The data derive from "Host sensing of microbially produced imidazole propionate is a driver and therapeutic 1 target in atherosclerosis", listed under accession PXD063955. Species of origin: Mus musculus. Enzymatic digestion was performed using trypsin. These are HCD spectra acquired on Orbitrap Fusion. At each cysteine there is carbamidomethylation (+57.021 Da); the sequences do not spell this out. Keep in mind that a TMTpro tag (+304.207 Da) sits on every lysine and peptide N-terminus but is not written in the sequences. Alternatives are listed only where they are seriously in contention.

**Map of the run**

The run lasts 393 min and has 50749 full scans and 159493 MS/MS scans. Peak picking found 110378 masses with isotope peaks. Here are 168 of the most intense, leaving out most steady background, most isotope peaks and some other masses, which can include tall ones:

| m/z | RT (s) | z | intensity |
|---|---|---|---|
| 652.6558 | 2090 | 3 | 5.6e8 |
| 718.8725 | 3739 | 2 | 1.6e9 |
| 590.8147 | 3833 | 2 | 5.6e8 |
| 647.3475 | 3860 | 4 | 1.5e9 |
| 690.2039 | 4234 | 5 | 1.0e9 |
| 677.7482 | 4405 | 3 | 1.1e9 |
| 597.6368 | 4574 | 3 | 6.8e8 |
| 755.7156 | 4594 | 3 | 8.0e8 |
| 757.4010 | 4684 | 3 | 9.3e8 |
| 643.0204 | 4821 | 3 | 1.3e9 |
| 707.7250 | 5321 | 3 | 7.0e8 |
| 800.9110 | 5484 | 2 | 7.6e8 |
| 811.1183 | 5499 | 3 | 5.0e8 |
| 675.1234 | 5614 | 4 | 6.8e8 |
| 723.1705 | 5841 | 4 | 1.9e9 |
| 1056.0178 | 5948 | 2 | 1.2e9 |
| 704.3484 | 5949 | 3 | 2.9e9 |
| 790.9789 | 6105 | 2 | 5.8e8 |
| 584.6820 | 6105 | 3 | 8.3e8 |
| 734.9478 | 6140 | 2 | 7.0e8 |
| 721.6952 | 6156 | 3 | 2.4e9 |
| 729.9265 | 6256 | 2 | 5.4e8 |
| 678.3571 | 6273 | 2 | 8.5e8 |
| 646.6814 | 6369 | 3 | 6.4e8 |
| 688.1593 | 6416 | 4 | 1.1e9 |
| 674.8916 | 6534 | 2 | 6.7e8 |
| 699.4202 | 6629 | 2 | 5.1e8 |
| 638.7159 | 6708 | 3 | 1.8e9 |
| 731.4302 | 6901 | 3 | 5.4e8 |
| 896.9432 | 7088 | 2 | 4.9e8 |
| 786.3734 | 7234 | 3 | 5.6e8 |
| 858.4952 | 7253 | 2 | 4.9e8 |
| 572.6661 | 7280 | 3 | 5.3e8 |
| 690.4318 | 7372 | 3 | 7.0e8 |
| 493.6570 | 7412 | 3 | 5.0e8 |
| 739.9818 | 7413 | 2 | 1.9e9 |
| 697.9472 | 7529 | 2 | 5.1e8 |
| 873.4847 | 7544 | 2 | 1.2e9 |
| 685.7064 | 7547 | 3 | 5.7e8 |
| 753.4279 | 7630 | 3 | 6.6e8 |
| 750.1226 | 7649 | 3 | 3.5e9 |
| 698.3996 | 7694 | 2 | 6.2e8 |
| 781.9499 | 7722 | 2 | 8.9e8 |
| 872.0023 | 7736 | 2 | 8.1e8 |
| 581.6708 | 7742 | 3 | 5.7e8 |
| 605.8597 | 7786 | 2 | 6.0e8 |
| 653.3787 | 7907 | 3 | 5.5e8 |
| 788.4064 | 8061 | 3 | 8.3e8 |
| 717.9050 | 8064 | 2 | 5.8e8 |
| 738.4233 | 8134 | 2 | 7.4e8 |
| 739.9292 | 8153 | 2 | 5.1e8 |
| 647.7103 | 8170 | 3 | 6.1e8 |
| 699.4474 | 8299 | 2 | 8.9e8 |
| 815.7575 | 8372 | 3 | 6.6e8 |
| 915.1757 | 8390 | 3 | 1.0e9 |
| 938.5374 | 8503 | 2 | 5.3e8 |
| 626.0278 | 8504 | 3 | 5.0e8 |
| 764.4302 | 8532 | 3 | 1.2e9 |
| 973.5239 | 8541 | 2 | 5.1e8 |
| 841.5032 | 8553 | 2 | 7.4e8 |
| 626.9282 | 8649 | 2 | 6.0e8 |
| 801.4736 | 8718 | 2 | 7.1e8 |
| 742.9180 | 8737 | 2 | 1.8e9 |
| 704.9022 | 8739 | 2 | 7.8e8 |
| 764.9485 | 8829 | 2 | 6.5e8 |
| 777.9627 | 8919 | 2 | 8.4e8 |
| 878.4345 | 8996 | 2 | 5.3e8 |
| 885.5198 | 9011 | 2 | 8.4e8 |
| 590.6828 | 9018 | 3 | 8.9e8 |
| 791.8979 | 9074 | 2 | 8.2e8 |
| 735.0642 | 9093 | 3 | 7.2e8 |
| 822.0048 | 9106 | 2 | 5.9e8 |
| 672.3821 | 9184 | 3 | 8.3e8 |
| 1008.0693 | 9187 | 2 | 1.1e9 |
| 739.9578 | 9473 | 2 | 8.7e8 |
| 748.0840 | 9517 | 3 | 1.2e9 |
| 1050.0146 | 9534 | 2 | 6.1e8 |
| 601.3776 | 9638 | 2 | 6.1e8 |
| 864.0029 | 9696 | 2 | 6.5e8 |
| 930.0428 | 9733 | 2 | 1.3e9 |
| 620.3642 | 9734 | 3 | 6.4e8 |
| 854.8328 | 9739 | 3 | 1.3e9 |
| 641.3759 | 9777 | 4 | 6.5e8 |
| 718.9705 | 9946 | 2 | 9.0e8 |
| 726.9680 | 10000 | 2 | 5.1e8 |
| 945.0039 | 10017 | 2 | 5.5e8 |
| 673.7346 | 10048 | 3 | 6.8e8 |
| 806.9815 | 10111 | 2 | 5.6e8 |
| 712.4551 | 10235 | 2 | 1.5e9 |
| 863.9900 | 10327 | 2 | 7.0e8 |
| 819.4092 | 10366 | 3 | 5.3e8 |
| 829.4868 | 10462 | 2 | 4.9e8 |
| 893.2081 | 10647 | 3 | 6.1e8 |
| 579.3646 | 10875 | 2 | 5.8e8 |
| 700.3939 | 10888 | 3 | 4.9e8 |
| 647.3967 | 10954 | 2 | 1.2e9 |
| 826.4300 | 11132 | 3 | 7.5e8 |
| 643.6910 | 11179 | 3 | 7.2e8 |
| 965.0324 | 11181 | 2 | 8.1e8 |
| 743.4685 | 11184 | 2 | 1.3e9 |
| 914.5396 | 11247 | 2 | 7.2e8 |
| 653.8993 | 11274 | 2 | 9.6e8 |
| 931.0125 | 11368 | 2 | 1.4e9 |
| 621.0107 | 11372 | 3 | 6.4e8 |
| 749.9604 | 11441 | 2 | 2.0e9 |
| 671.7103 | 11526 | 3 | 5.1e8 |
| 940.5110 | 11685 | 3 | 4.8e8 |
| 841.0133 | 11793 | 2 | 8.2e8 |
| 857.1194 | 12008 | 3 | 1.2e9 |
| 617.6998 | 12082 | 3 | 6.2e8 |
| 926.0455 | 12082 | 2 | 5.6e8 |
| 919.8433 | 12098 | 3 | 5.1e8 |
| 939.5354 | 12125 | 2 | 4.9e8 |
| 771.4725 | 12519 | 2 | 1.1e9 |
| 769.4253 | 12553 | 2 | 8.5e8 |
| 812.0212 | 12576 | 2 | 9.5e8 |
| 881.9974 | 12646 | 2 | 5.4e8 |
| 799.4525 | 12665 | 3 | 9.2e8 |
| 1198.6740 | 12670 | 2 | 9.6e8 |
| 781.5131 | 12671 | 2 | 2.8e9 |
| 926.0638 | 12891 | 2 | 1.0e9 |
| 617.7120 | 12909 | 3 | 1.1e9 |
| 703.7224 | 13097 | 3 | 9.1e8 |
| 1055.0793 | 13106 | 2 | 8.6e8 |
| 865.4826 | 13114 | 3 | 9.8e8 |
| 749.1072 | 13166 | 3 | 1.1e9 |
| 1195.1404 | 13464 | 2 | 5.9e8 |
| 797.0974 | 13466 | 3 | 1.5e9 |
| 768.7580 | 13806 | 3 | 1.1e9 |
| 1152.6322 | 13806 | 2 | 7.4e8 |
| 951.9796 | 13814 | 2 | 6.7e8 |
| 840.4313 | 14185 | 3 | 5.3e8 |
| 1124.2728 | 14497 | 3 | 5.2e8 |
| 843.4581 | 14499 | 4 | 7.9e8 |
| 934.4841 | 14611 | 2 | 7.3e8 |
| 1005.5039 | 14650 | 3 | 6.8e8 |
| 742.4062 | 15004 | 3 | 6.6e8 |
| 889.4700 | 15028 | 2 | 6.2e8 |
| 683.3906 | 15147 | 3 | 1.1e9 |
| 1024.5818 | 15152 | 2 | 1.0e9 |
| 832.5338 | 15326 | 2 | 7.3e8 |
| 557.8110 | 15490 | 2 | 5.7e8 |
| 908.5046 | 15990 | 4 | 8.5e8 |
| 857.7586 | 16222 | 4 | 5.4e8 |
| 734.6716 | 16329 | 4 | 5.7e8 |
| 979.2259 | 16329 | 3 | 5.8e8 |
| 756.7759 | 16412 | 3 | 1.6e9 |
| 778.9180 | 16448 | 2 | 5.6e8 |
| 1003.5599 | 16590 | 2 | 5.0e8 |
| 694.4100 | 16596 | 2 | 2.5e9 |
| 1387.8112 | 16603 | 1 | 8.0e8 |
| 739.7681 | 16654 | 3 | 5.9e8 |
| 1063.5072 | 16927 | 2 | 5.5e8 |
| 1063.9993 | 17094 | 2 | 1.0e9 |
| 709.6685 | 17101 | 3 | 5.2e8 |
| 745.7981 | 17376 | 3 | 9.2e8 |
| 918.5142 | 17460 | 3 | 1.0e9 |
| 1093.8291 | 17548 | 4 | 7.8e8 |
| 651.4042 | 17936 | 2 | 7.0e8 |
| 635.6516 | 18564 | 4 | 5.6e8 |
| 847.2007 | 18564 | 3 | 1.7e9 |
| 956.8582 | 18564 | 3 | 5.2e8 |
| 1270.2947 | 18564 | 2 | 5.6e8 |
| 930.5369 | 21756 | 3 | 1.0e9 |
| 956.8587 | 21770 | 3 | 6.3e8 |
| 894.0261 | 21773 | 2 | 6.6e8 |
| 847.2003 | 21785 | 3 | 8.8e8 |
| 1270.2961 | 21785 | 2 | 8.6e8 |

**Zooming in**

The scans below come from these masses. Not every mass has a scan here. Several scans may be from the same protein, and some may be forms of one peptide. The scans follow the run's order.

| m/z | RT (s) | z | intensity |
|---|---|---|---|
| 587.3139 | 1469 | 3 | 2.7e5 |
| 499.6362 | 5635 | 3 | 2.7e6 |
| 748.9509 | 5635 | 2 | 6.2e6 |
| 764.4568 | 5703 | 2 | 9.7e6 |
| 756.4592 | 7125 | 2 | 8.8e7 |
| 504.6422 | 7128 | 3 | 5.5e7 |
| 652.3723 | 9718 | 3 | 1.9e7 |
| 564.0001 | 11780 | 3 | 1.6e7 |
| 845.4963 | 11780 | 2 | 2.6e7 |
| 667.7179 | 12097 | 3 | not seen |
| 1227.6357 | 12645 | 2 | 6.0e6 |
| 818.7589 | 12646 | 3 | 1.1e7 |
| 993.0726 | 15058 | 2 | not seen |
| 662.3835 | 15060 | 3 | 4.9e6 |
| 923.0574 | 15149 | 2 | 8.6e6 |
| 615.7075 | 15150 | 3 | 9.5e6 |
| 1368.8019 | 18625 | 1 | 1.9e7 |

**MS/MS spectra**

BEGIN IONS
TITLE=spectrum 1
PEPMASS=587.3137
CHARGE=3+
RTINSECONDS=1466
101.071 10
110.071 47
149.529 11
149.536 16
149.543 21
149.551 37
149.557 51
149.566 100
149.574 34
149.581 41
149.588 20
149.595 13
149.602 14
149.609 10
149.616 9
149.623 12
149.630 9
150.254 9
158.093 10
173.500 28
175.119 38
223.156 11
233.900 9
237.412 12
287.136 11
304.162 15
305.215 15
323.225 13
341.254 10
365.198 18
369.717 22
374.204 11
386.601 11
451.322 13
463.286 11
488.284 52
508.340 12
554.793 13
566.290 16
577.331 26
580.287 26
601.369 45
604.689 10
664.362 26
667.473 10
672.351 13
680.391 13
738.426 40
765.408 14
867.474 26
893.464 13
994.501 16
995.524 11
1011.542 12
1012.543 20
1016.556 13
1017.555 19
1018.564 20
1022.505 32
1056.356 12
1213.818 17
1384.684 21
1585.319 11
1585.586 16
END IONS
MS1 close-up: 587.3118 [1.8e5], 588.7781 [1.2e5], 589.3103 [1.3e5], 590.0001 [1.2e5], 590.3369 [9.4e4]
Proposed peptide: ASGGSTQEHIAIER
Conf.: 0.99
Other contenders: n/a
Source protein: A kinase anchor protein 11 (Akap11, E9Q777)
Annotated peaks:
ion	m/z
y_1	175.12
y_2	304.16
y_4	488.28
y_5	601.37
y_6	738.43
y_6++	369.72
y_7	867.47
y_8	995.52
y_13	1384.68
b_2	463.29
b_4	577.33
b_5	664.36
b_6	765.41
b_7	893.46
b_8	1022.51
b_9++	580.29
b_11++	672.35
y_1-NH3	158.09
y_2-NH3	287.14
immonium Q	101.07
immonium H	110.07
cleaved tag	305.22

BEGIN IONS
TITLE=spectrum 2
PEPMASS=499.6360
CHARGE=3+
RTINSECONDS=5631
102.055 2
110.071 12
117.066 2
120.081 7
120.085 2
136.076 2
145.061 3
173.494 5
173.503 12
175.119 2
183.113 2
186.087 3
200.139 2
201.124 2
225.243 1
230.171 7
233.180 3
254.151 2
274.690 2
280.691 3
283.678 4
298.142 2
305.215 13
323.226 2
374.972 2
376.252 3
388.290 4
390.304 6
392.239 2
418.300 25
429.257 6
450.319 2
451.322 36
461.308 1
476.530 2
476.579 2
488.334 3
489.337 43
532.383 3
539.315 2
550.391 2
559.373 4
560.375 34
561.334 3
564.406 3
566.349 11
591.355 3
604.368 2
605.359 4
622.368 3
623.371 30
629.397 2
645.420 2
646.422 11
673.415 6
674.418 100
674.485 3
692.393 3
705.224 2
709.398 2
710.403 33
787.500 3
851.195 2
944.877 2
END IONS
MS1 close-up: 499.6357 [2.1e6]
Proposed peptide: LAANISGDK
Conf.: 0.99
Other contenders: n/a
Source protein: 60S ribosome subunit biogenesis protein NIP7 homolog (Nip7, Q9CXK8)
Annotated peaks:
ion	m/z
y_1	451.32
y_2	566.35
y_2++	283.68
y_3	623.37
y_4	710.40
b_1	418.30
b_2	489.34
b_3	560.38
b_4	674.42
b_5	787.50
y_3-H2O	605.36
y_4-H2O	692.39
a_1	390.30
a_3	532.38
a_4	646.42
SG-CO internal	117.07
SG internal	145.06
IS-H2O internal	183.11
AN internal	186.09
IS internal	201.12
cleaved tag	305.22

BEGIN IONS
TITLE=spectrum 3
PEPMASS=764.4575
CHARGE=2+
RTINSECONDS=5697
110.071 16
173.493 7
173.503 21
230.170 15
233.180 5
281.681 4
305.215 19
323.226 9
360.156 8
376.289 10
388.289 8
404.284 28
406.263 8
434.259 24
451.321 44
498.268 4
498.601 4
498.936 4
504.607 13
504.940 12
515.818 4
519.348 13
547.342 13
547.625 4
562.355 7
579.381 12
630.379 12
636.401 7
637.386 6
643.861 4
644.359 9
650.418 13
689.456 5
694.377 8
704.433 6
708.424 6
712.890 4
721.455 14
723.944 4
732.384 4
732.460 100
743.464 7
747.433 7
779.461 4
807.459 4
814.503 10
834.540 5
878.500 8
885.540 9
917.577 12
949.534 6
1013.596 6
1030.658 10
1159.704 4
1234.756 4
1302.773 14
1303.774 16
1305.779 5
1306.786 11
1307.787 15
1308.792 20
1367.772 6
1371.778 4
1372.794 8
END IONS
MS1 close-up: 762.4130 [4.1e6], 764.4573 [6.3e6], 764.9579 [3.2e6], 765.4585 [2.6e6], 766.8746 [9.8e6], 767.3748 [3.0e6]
Proposed peptide: EIM(+15.99)IAAQK
Conf.: 0.99
Other contenders: n/a
Source protein: Cytochrome c oxidase subunit 5B, mitochondrial (Cox5b, P19536)
Annotated peaks:
ion	m/z
y_1	451.32
y_2	579.38
y_3	650.42
y_4	721.46
y_5	834.54
b_1	434.26
b_2	547.34
b_3	694.38
b_4	807.46
b_5	878.50
b_6	949.53
y_2-NH3	562.36
y_4-NH3	704.43
y_6-CH4SO	917.58
y_7-CH4SO	1030.66
b_3-CH4SO	630.38
b_4-CH4SO	743.46
b_5-CH4SO	814.50
b_6-CH4SO	885.54
b_7-CH4SO	1013.60
a_1	406.26
a_2	519.35
prec-CH4SO++	732.46
cleaved tag	305.22

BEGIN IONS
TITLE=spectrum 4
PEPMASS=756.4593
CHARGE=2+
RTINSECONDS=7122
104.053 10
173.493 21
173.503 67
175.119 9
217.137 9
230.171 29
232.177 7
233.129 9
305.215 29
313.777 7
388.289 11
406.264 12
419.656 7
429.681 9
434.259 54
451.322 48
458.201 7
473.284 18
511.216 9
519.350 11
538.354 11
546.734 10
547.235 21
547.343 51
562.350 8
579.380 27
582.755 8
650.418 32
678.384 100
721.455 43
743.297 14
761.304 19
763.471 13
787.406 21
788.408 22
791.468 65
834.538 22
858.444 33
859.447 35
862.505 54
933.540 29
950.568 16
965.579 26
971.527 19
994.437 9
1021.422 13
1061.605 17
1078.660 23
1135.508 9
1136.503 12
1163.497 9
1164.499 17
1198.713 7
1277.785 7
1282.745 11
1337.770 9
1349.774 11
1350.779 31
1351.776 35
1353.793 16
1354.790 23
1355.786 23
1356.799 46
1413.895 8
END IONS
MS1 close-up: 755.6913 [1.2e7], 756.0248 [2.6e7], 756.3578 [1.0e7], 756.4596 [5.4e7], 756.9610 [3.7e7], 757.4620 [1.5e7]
Against scan 3, this peptide measures about 16.00 Da lighter. Recurring here: that scan's b_1, b_2, y_1, y_2, y_3, y_4 and y_5. Shifted by that mass: that scan's b_3 to 678.38, b_4 to 791.47, b_5 to 862.51, b_6 to 933.54.
Proposed peptide: EIMIAAQK
Conf.: 0.99
Other contenders: n/a
Source protein: Cytochrome c oxidase subunit 5B, mitochondrial (Cox5b, P19536)
Annotated peaks:
ion	m/z
y_1	451.32
y_2	579.38
y_3	650.42
y_4	721.46
y_5	834.54
y_6	965.58
y_7	1078.66
b_1	434.26
b_2	547.34
b_3	678.38
b_4	791.47
b_5	862.51
b_6	933.54
b_7	1061.61
y_2-NH3	562.35
a_1	406.26
a_2	519.35
a_4	763.47
immonium M	104.05
cleaved tag	305.22

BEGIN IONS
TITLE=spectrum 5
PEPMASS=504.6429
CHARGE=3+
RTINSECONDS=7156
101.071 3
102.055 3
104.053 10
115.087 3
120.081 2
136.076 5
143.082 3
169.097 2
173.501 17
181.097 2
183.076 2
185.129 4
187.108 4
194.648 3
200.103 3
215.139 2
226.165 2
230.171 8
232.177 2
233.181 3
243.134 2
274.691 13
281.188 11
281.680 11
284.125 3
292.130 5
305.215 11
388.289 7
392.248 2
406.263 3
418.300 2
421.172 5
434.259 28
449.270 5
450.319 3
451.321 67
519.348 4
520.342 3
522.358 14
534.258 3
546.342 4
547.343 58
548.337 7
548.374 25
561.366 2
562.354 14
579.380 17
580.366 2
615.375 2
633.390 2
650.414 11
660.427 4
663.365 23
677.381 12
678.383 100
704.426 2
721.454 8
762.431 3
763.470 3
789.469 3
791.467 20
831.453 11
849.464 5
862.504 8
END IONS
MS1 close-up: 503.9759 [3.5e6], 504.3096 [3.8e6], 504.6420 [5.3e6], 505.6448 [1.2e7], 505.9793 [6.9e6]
Same neutral mass as scan 4, at another charge. Shared peaks include that scan's b_2, b_3, b_4, b_5, y_1, y_2, y_3 and y_4.
Proposed peptide: EIMIAAQK
Conf.: 0.99
Other contenders: n/a
Source protein: Cytochrome c oxidase subunit 5B, mitochondrial (Cox5b, P19536)
Annotated peaks:
ion	m/z
y_1	451.32
y_1++	226.17
y_2	579.38
y_3	650.41
y_4	721.45
b_1	434.26
b_2	547.34
b_3	678.38
b_4	791.47
b_5	862.50
y_2-H2O	561.37
y_2-NH3	562.35
y_2-NH3++	281.68
y_3-NH3	633.39
y_4-NH3	704.43
a_1	406.26
a_2	519.35
a_4	763.47
AA-CO internal	115.09
AA internal	143.08
IA internal	185.13
AQ internal	200.10
immonium Q	101.07
immonium E	102.06
immonium M	104.05
cleaved tag	305.22

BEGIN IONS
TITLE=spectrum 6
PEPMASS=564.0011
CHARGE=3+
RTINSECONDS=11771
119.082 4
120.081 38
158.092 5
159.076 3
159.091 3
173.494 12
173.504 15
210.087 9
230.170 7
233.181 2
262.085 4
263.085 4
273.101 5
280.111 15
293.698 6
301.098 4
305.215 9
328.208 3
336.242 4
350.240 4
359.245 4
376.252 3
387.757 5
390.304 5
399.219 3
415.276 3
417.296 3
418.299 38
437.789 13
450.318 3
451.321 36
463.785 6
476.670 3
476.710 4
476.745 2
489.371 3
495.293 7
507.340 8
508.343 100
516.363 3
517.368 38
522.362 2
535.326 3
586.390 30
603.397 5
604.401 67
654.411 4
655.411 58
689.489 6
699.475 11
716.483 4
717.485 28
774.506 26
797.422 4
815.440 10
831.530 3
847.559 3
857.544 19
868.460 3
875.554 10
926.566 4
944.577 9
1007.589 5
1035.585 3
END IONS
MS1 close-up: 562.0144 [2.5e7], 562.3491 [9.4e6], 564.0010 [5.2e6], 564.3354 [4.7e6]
Proposed peptide: LVSLGTCFGK
Conf.: 0.99
Other contenders: n/a
Source protein: 60S ribosome subunit biogenesis protein NIP7 homolog (Nip7, Q9CXK8)
Annotated peaks:
ion	m/z
y_1	451.32
y_2	508.34
y_3	655.41
y_3++	328.21
y_4	815.44
b_1	418.30
b_2	517.37
b_3	604.40
b_4	717.49
b_5	774.51
b_6	875.55
b_7	1035.59
b_3-H2O	586.39
b_4-H2O	699.48
b_6-H2O	857.54
a_1	390.30
a_2	489.37
a_4	689.49
a_6	847.56
a_7	1007.59
GT internal	159.08
TC internal	262.09
immonium F	120.08
cleaved tag	305.22

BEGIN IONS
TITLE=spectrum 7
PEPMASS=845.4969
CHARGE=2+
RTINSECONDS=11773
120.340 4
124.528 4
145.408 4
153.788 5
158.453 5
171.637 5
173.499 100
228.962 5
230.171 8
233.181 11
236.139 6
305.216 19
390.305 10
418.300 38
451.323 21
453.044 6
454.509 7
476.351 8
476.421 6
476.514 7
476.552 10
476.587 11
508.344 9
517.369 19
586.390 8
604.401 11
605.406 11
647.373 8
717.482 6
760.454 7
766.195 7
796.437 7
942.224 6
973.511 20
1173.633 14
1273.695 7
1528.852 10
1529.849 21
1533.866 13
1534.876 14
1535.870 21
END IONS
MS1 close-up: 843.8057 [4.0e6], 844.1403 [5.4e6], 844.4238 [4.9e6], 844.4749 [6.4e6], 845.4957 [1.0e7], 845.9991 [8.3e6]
Same neutral mass as scan 6, at another charge and at about the same time. The peaks in common include scan 6's b_1, b_2, b_3, b_4, y_1 and y_2.
Proposed peptide: LVSLGTCFGK
Conf.: 0.99
Other contenders: n/a
Source protein: 60S ribosome subunit biogenesis protein NIP7 homolog (Nip7, Q9CXK8)
Annotated peaks:
ion	m/z
y_1	451.32
y_2	508.34
y_6	973.51
y_8	1173.63
b_1	418.30
b_2	517.37
b_3	604.40
b_4	717.48
b_3-H2O	586.39
a_1	390.31
cleaved tag	305.22

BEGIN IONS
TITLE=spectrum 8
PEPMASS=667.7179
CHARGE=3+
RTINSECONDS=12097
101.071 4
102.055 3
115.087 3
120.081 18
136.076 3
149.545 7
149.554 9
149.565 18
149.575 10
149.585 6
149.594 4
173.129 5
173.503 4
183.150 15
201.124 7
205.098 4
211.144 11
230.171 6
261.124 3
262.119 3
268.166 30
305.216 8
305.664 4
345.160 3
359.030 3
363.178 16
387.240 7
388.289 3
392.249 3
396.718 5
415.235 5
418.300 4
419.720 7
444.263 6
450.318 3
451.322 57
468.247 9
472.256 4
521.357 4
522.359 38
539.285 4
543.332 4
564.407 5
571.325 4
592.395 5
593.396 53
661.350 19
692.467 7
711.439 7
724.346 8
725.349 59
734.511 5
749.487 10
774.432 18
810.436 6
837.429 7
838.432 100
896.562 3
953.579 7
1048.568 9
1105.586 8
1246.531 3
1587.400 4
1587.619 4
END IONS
Proposed peptide: SM(+15.99)ADIPLGFGVAAK
Conf.: 0.99
Other contenders: n/a
Source protein: 60S ribosome subunit biogenesis protein NIP7 homolog (Nip7, Q9CXK8)
Annotated peaks:
ion	m/z
y_1	451.32
y_2	522.36
y_3	593.40
y_4	692.47
y_5	749.49
y_6	896.56
y_7	953.58
b_1	392.25
b_2	539.29
b_4	725.35
b_5	838.43
b_7	1048.57
b_8	1105.59
b_4-CH4SO	661.35
b_5-CH4SO	774.43
a_5	810.44
IP-CO internal	183.15
GF internal	205.10
IP internal	211.14
GFG internal	262.12
PLG internal	268.17
PLGF internal	415.24
PLGFG internal	472.26
PLGFGV internal	571.33
immonium F	120.08
cleaved tag	305.22

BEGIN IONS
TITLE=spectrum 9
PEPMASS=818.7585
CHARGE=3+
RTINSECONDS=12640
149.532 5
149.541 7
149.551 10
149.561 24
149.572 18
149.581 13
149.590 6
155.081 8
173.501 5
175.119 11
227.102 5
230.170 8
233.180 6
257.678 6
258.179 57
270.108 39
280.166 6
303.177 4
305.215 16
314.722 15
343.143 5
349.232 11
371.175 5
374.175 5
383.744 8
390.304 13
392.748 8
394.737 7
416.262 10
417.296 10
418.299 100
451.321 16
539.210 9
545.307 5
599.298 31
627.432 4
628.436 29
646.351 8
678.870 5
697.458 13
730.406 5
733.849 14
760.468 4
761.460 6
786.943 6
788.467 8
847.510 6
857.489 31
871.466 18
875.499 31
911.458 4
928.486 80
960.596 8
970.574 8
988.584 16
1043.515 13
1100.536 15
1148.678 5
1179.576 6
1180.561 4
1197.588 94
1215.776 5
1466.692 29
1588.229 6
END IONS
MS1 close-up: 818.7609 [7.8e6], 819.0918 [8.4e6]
Proposed peptide: LPLCSLPGDPGDGPQTELQR
Conf.: 0.99
Other contenders: n/a
Source protein: Ataxin-7-like protein 3B (Atxn7l3b, Q3UD01)
Annotated peaks:
ion	m/z
y_1	175.12
y_2	303.18
y_3	416.26
y_4	545.31
y_5	646.35
y_7	871.47
y_8	928.49
y_9	1043.52
y_10	1100.54
y_11	1197.59
y_11++	599.30
y_14	1466.69
y_14++	733.85
b_1	418.30
b_3	628.44
b_4	788.47
b_5	875.50
b_6	988.58
y_8-NH3	911.46
y_11-H2O	1179.58
y_11-NH3	1180.56
b_5-H2O	857.49
b_6-H2O	970.57
a_1	390.30
a_4	760.47
a_5	847.51
PG internal	155.08
PGD internal	270.11
PLC internal	371.18
PGDPGD internal	539.21
cleaved tag	305.22

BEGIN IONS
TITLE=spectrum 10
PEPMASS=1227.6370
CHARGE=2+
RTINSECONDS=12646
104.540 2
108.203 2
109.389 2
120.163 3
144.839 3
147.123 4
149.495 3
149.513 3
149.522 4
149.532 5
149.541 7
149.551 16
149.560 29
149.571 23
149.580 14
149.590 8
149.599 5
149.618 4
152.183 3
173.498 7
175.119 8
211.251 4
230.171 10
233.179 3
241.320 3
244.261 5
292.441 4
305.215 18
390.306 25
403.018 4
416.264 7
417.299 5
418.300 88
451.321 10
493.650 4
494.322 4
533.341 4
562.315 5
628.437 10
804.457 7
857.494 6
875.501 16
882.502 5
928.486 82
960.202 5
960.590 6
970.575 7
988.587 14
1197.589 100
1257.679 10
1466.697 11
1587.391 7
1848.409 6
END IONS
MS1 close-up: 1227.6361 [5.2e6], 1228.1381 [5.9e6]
The same neutral mass as scan 9, at another charge and at about the same time. Recurring here: that scan's b_3, b_5, b_6, y_1, y_3, y_8, y_11 and y_14.
Proposed peptide: LPLCSLPGDPGDGPQTELQR
Conf.: 0.90
Other contenders: n/a
Source protein: Ataxin-7-like protein 3B (Atxn7l3b, Q3UD01)
Annotated peaks:
ion	m/z
y_1	175.12
y_3	416.26
y_8	928.49
y_11	1197.59
y_14	1466.70
b_1	418.30
b_3	628.44
b_5	875.50
b_6	988.59
b_9	1257.68
b_5-H2O	857.49
b_6-H2O	970.58
a_1	390.31
a_6	960.59
cleaved tag	305.22

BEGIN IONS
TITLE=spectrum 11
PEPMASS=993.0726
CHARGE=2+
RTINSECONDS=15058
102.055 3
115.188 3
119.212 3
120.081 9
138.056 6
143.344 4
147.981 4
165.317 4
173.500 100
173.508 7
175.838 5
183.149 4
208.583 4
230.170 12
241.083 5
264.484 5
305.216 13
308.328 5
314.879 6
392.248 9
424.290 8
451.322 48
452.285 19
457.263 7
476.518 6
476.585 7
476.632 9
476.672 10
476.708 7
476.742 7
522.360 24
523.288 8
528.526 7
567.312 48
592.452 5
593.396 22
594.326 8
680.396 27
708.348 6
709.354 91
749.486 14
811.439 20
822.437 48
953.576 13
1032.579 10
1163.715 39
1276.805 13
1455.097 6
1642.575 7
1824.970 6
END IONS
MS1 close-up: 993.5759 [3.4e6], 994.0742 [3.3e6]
Compared with scan 8, the neutral mass is about 16.00 Da lighter. Recurring here: scan 8's b_1, y_1, y_2, y_3, y_5 and y_7. Moved by the same mass: scan 8's b_2 to 523.29, b_4 to 709.35, b_5 to 822.44, b_7 to 1032.58.
Proposed peptide: SMADIPLGFGVAAK
Conf.: 0.99
Other contenders: n/a
Source protein: 60S ribosome subunit biogenesis protein NIP7 homolog (Nip7, Q9CXK8)
Annotated peaks:
ion	m/z
y_1	451.32
y_2	522.36
y_3	593.40
y_5	749.49
y_7	953.58
y_9	1163.72
y_10	1276.81
b_1	392.25
b_2	523.29
b_3	594.33
b_4	709.35
b_5	822.44
b_7	1032.58
immonium F	120.08
cleaved tag	305.22

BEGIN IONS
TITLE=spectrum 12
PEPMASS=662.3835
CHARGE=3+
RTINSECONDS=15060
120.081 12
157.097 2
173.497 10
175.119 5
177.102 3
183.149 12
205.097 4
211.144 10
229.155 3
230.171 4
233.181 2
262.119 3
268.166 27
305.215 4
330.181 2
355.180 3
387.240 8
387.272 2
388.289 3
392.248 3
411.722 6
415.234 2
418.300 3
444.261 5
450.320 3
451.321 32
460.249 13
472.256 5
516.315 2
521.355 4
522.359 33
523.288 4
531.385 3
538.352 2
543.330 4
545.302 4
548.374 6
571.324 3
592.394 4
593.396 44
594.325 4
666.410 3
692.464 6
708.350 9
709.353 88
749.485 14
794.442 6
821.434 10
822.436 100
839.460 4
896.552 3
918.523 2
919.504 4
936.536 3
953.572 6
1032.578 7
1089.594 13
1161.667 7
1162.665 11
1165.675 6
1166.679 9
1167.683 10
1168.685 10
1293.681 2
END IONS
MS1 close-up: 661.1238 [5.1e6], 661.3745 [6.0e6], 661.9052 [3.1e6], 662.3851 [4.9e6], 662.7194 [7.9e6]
The same neutral mass as scan 11, at another charge and at about the same time. The peaks in common include scan 11's b_4, b_5, b_7, y_1, y_2, y_3, y_5 and y_7.
Proposed peptide: SMADIPLGFGVAAK
Conf.: 0.99
Other contenders: n/a
Source protein: 60S ribosome subunit biogenesis protein NIP7 homolog (Nip7, Q9CXK8)
Annotated peaks:
ion	m/z
y_1	451.32
y_2	522.36
y_3	593.40
y_4	692.46
y_5	749.49
y_6	896.55
y_7	953.57
b_1	392.25
b_2	523.29
b_3	594.33
b_4	709.35
b_5	822.44
b_7	1032.58
b_8	1089.59
b_10	1293.68
a_5	794.44
GV internal	157.10
GF-CO internal	177.10
IP-CO internal	183.15
GF internal	205.10
IP internal	211.14
GFG internal	262.12
PLG internal	268.17
PLGF internal	415.23
PLGFG internal	472.26
PLGFGV internal	571.32
immonium F	120.08
cleaved tag	305.22

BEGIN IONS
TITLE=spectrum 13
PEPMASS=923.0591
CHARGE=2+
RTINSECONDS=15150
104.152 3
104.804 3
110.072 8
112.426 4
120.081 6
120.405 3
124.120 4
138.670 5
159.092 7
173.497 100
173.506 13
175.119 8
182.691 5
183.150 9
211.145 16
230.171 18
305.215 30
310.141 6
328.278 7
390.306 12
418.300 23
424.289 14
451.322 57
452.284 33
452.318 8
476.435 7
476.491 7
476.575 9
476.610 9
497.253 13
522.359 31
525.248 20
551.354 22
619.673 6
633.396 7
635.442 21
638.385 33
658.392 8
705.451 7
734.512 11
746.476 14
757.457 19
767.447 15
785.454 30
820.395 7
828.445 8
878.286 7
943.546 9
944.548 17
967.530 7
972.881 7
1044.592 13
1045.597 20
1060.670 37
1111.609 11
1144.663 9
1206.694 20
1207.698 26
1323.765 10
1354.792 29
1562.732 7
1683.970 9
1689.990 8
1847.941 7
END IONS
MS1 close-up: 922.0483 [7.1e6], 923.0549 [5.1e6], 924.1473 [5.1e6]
Proposed peptide: FVSFPTQVLAK
Conf.: 0.99
Other contenders: n/a
Source protein: Adenosine 3'-phospho 5'-phosphosulfate transporter 1 (Slc35b2, Q91ZN5)
Annotated peaks:
ion	m/z
y_1	451.32
y_2	522.36
y_3	635.44
y_4	734.51
y_7	1060.67
b_1	452.28
b_2	551.35
b_3	638.39
b_4	785.45
b_7	1111.61
b_9	1323.77
b_4-H2O	767.45
a_1	424.29
a_4	757.46
immonium F	120.08
cleaved tag	305.22

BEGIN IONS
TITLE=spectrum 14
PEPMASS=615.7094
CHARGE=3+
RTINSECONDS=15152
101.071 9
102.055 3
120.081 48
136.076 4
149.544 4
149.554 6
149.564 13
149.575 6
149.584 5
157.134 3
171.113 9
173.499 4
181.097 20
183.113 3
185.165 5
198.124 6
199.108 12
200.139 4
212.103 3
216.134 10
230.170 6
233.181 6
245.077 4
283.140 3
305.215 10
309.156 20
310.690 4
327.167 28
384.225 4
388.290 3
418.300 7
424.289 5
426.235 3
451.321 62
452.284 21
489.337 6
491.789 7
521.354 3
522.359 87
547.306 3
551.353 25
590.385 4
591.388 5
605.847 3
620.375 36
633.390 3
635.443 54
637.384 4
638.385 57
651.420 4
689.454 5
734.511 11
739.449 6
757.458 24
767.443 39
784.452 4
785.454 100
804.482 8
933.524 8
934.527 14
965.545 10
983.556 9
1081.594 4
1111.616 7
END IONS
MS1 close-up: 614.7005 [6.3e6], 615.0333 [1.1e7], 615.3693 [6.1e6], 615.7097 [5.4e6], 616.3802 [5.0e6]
The same neutral mass as scan 13, at another charge and at about the same time. The peaks in common include that scan's b_2, b_3, b_4, b_7, y_1, y_2, y_3 and y_4.
Proposed peptide: FVSFPTQVLAK
Conf.: 0.99
Other contenders: n/a
Source protein: Adenosine 3'-phospho 5'-phosphosulfate transporter 1 (Slc35b2, Q91ZN5)
Annotated peaks:
ion	m/z
y_1	451.32
y_2	522.36
y_3	635.44
y_4	734.51
b_1	452.28
b_2	551.35
b_3	638.39
b_4	785.45
b_6	983.56
b_7	1111.62
b_3-H2O	620.38
b_4-H2O	767.44
b_6-H2O	965.55
a_1	424.29
a_4	757.46
PT-CO internal	171.11
PT-H2O internal	181.10
PT internal	199.11
PTQ-H2O internal	309.16
PTQ internal	327.17
PTQV internal	426.24
immonium Q	101.07
immonium F	120.08
cleaved tag	305.22

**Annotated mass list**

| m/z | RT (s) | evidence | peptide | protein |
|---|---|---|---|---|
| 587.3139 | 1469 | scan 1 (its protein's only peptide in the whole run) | ASGGSTQEHIAIER | Akap11 (rests on one peptide) |
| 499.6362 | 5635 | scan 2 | LAANISGDK | Nip7 |
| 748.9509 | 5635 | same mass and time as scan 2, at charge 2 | LAANISGDK | Nip7 |
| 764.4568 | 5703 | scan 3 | EIM(+15.99)IAAQK | Cox5b |
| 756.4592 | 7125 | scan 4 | EIMIAAQK | Cox5b |
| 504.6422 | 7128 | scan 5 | EIMIAAQK | Cox5b |
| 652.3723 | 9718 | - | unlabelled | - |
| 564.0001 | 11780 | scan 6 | LVSLGTCFGK | Nip7 |
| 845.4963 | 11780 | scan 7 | LVSLGTCFGK | Nip7 |
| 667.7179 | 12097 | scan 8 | SM(+15.99)ADIPLGFGVAAK | Nip7 |
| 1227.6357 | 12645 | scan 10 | LPLCSLPGDPGDGPQTELQR | Atxn7l3b |
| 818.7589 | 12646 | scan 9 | LPLCSLPGDPGDGPQTELQR | Atxn7l3b |
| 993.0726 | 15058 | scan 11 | SMADIPLGFGVAAK | Nip7 |
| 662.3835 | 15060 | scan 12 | SMADIPLGFGVAAK | Nip7 |
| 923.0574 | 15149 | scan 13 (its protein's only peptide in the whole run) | FVSFPTQVLAK | Slc35b2 (rests on one peptide) |
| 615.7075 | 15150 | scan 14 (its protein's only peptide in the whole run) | FVSFPTQVLAK | Slc35b2 (rests on one peptide) |
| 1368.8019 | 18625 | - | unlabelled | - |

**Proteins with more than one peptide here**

- Scans 2, 6, 7, 8, 11 and 12: 3 peptides of 60S ribosome subunit biogenesis protein NIP7 homolog (Nip7, Q9CXK8). These scans cover residues 54-72 and 135-148 of its 180 residues.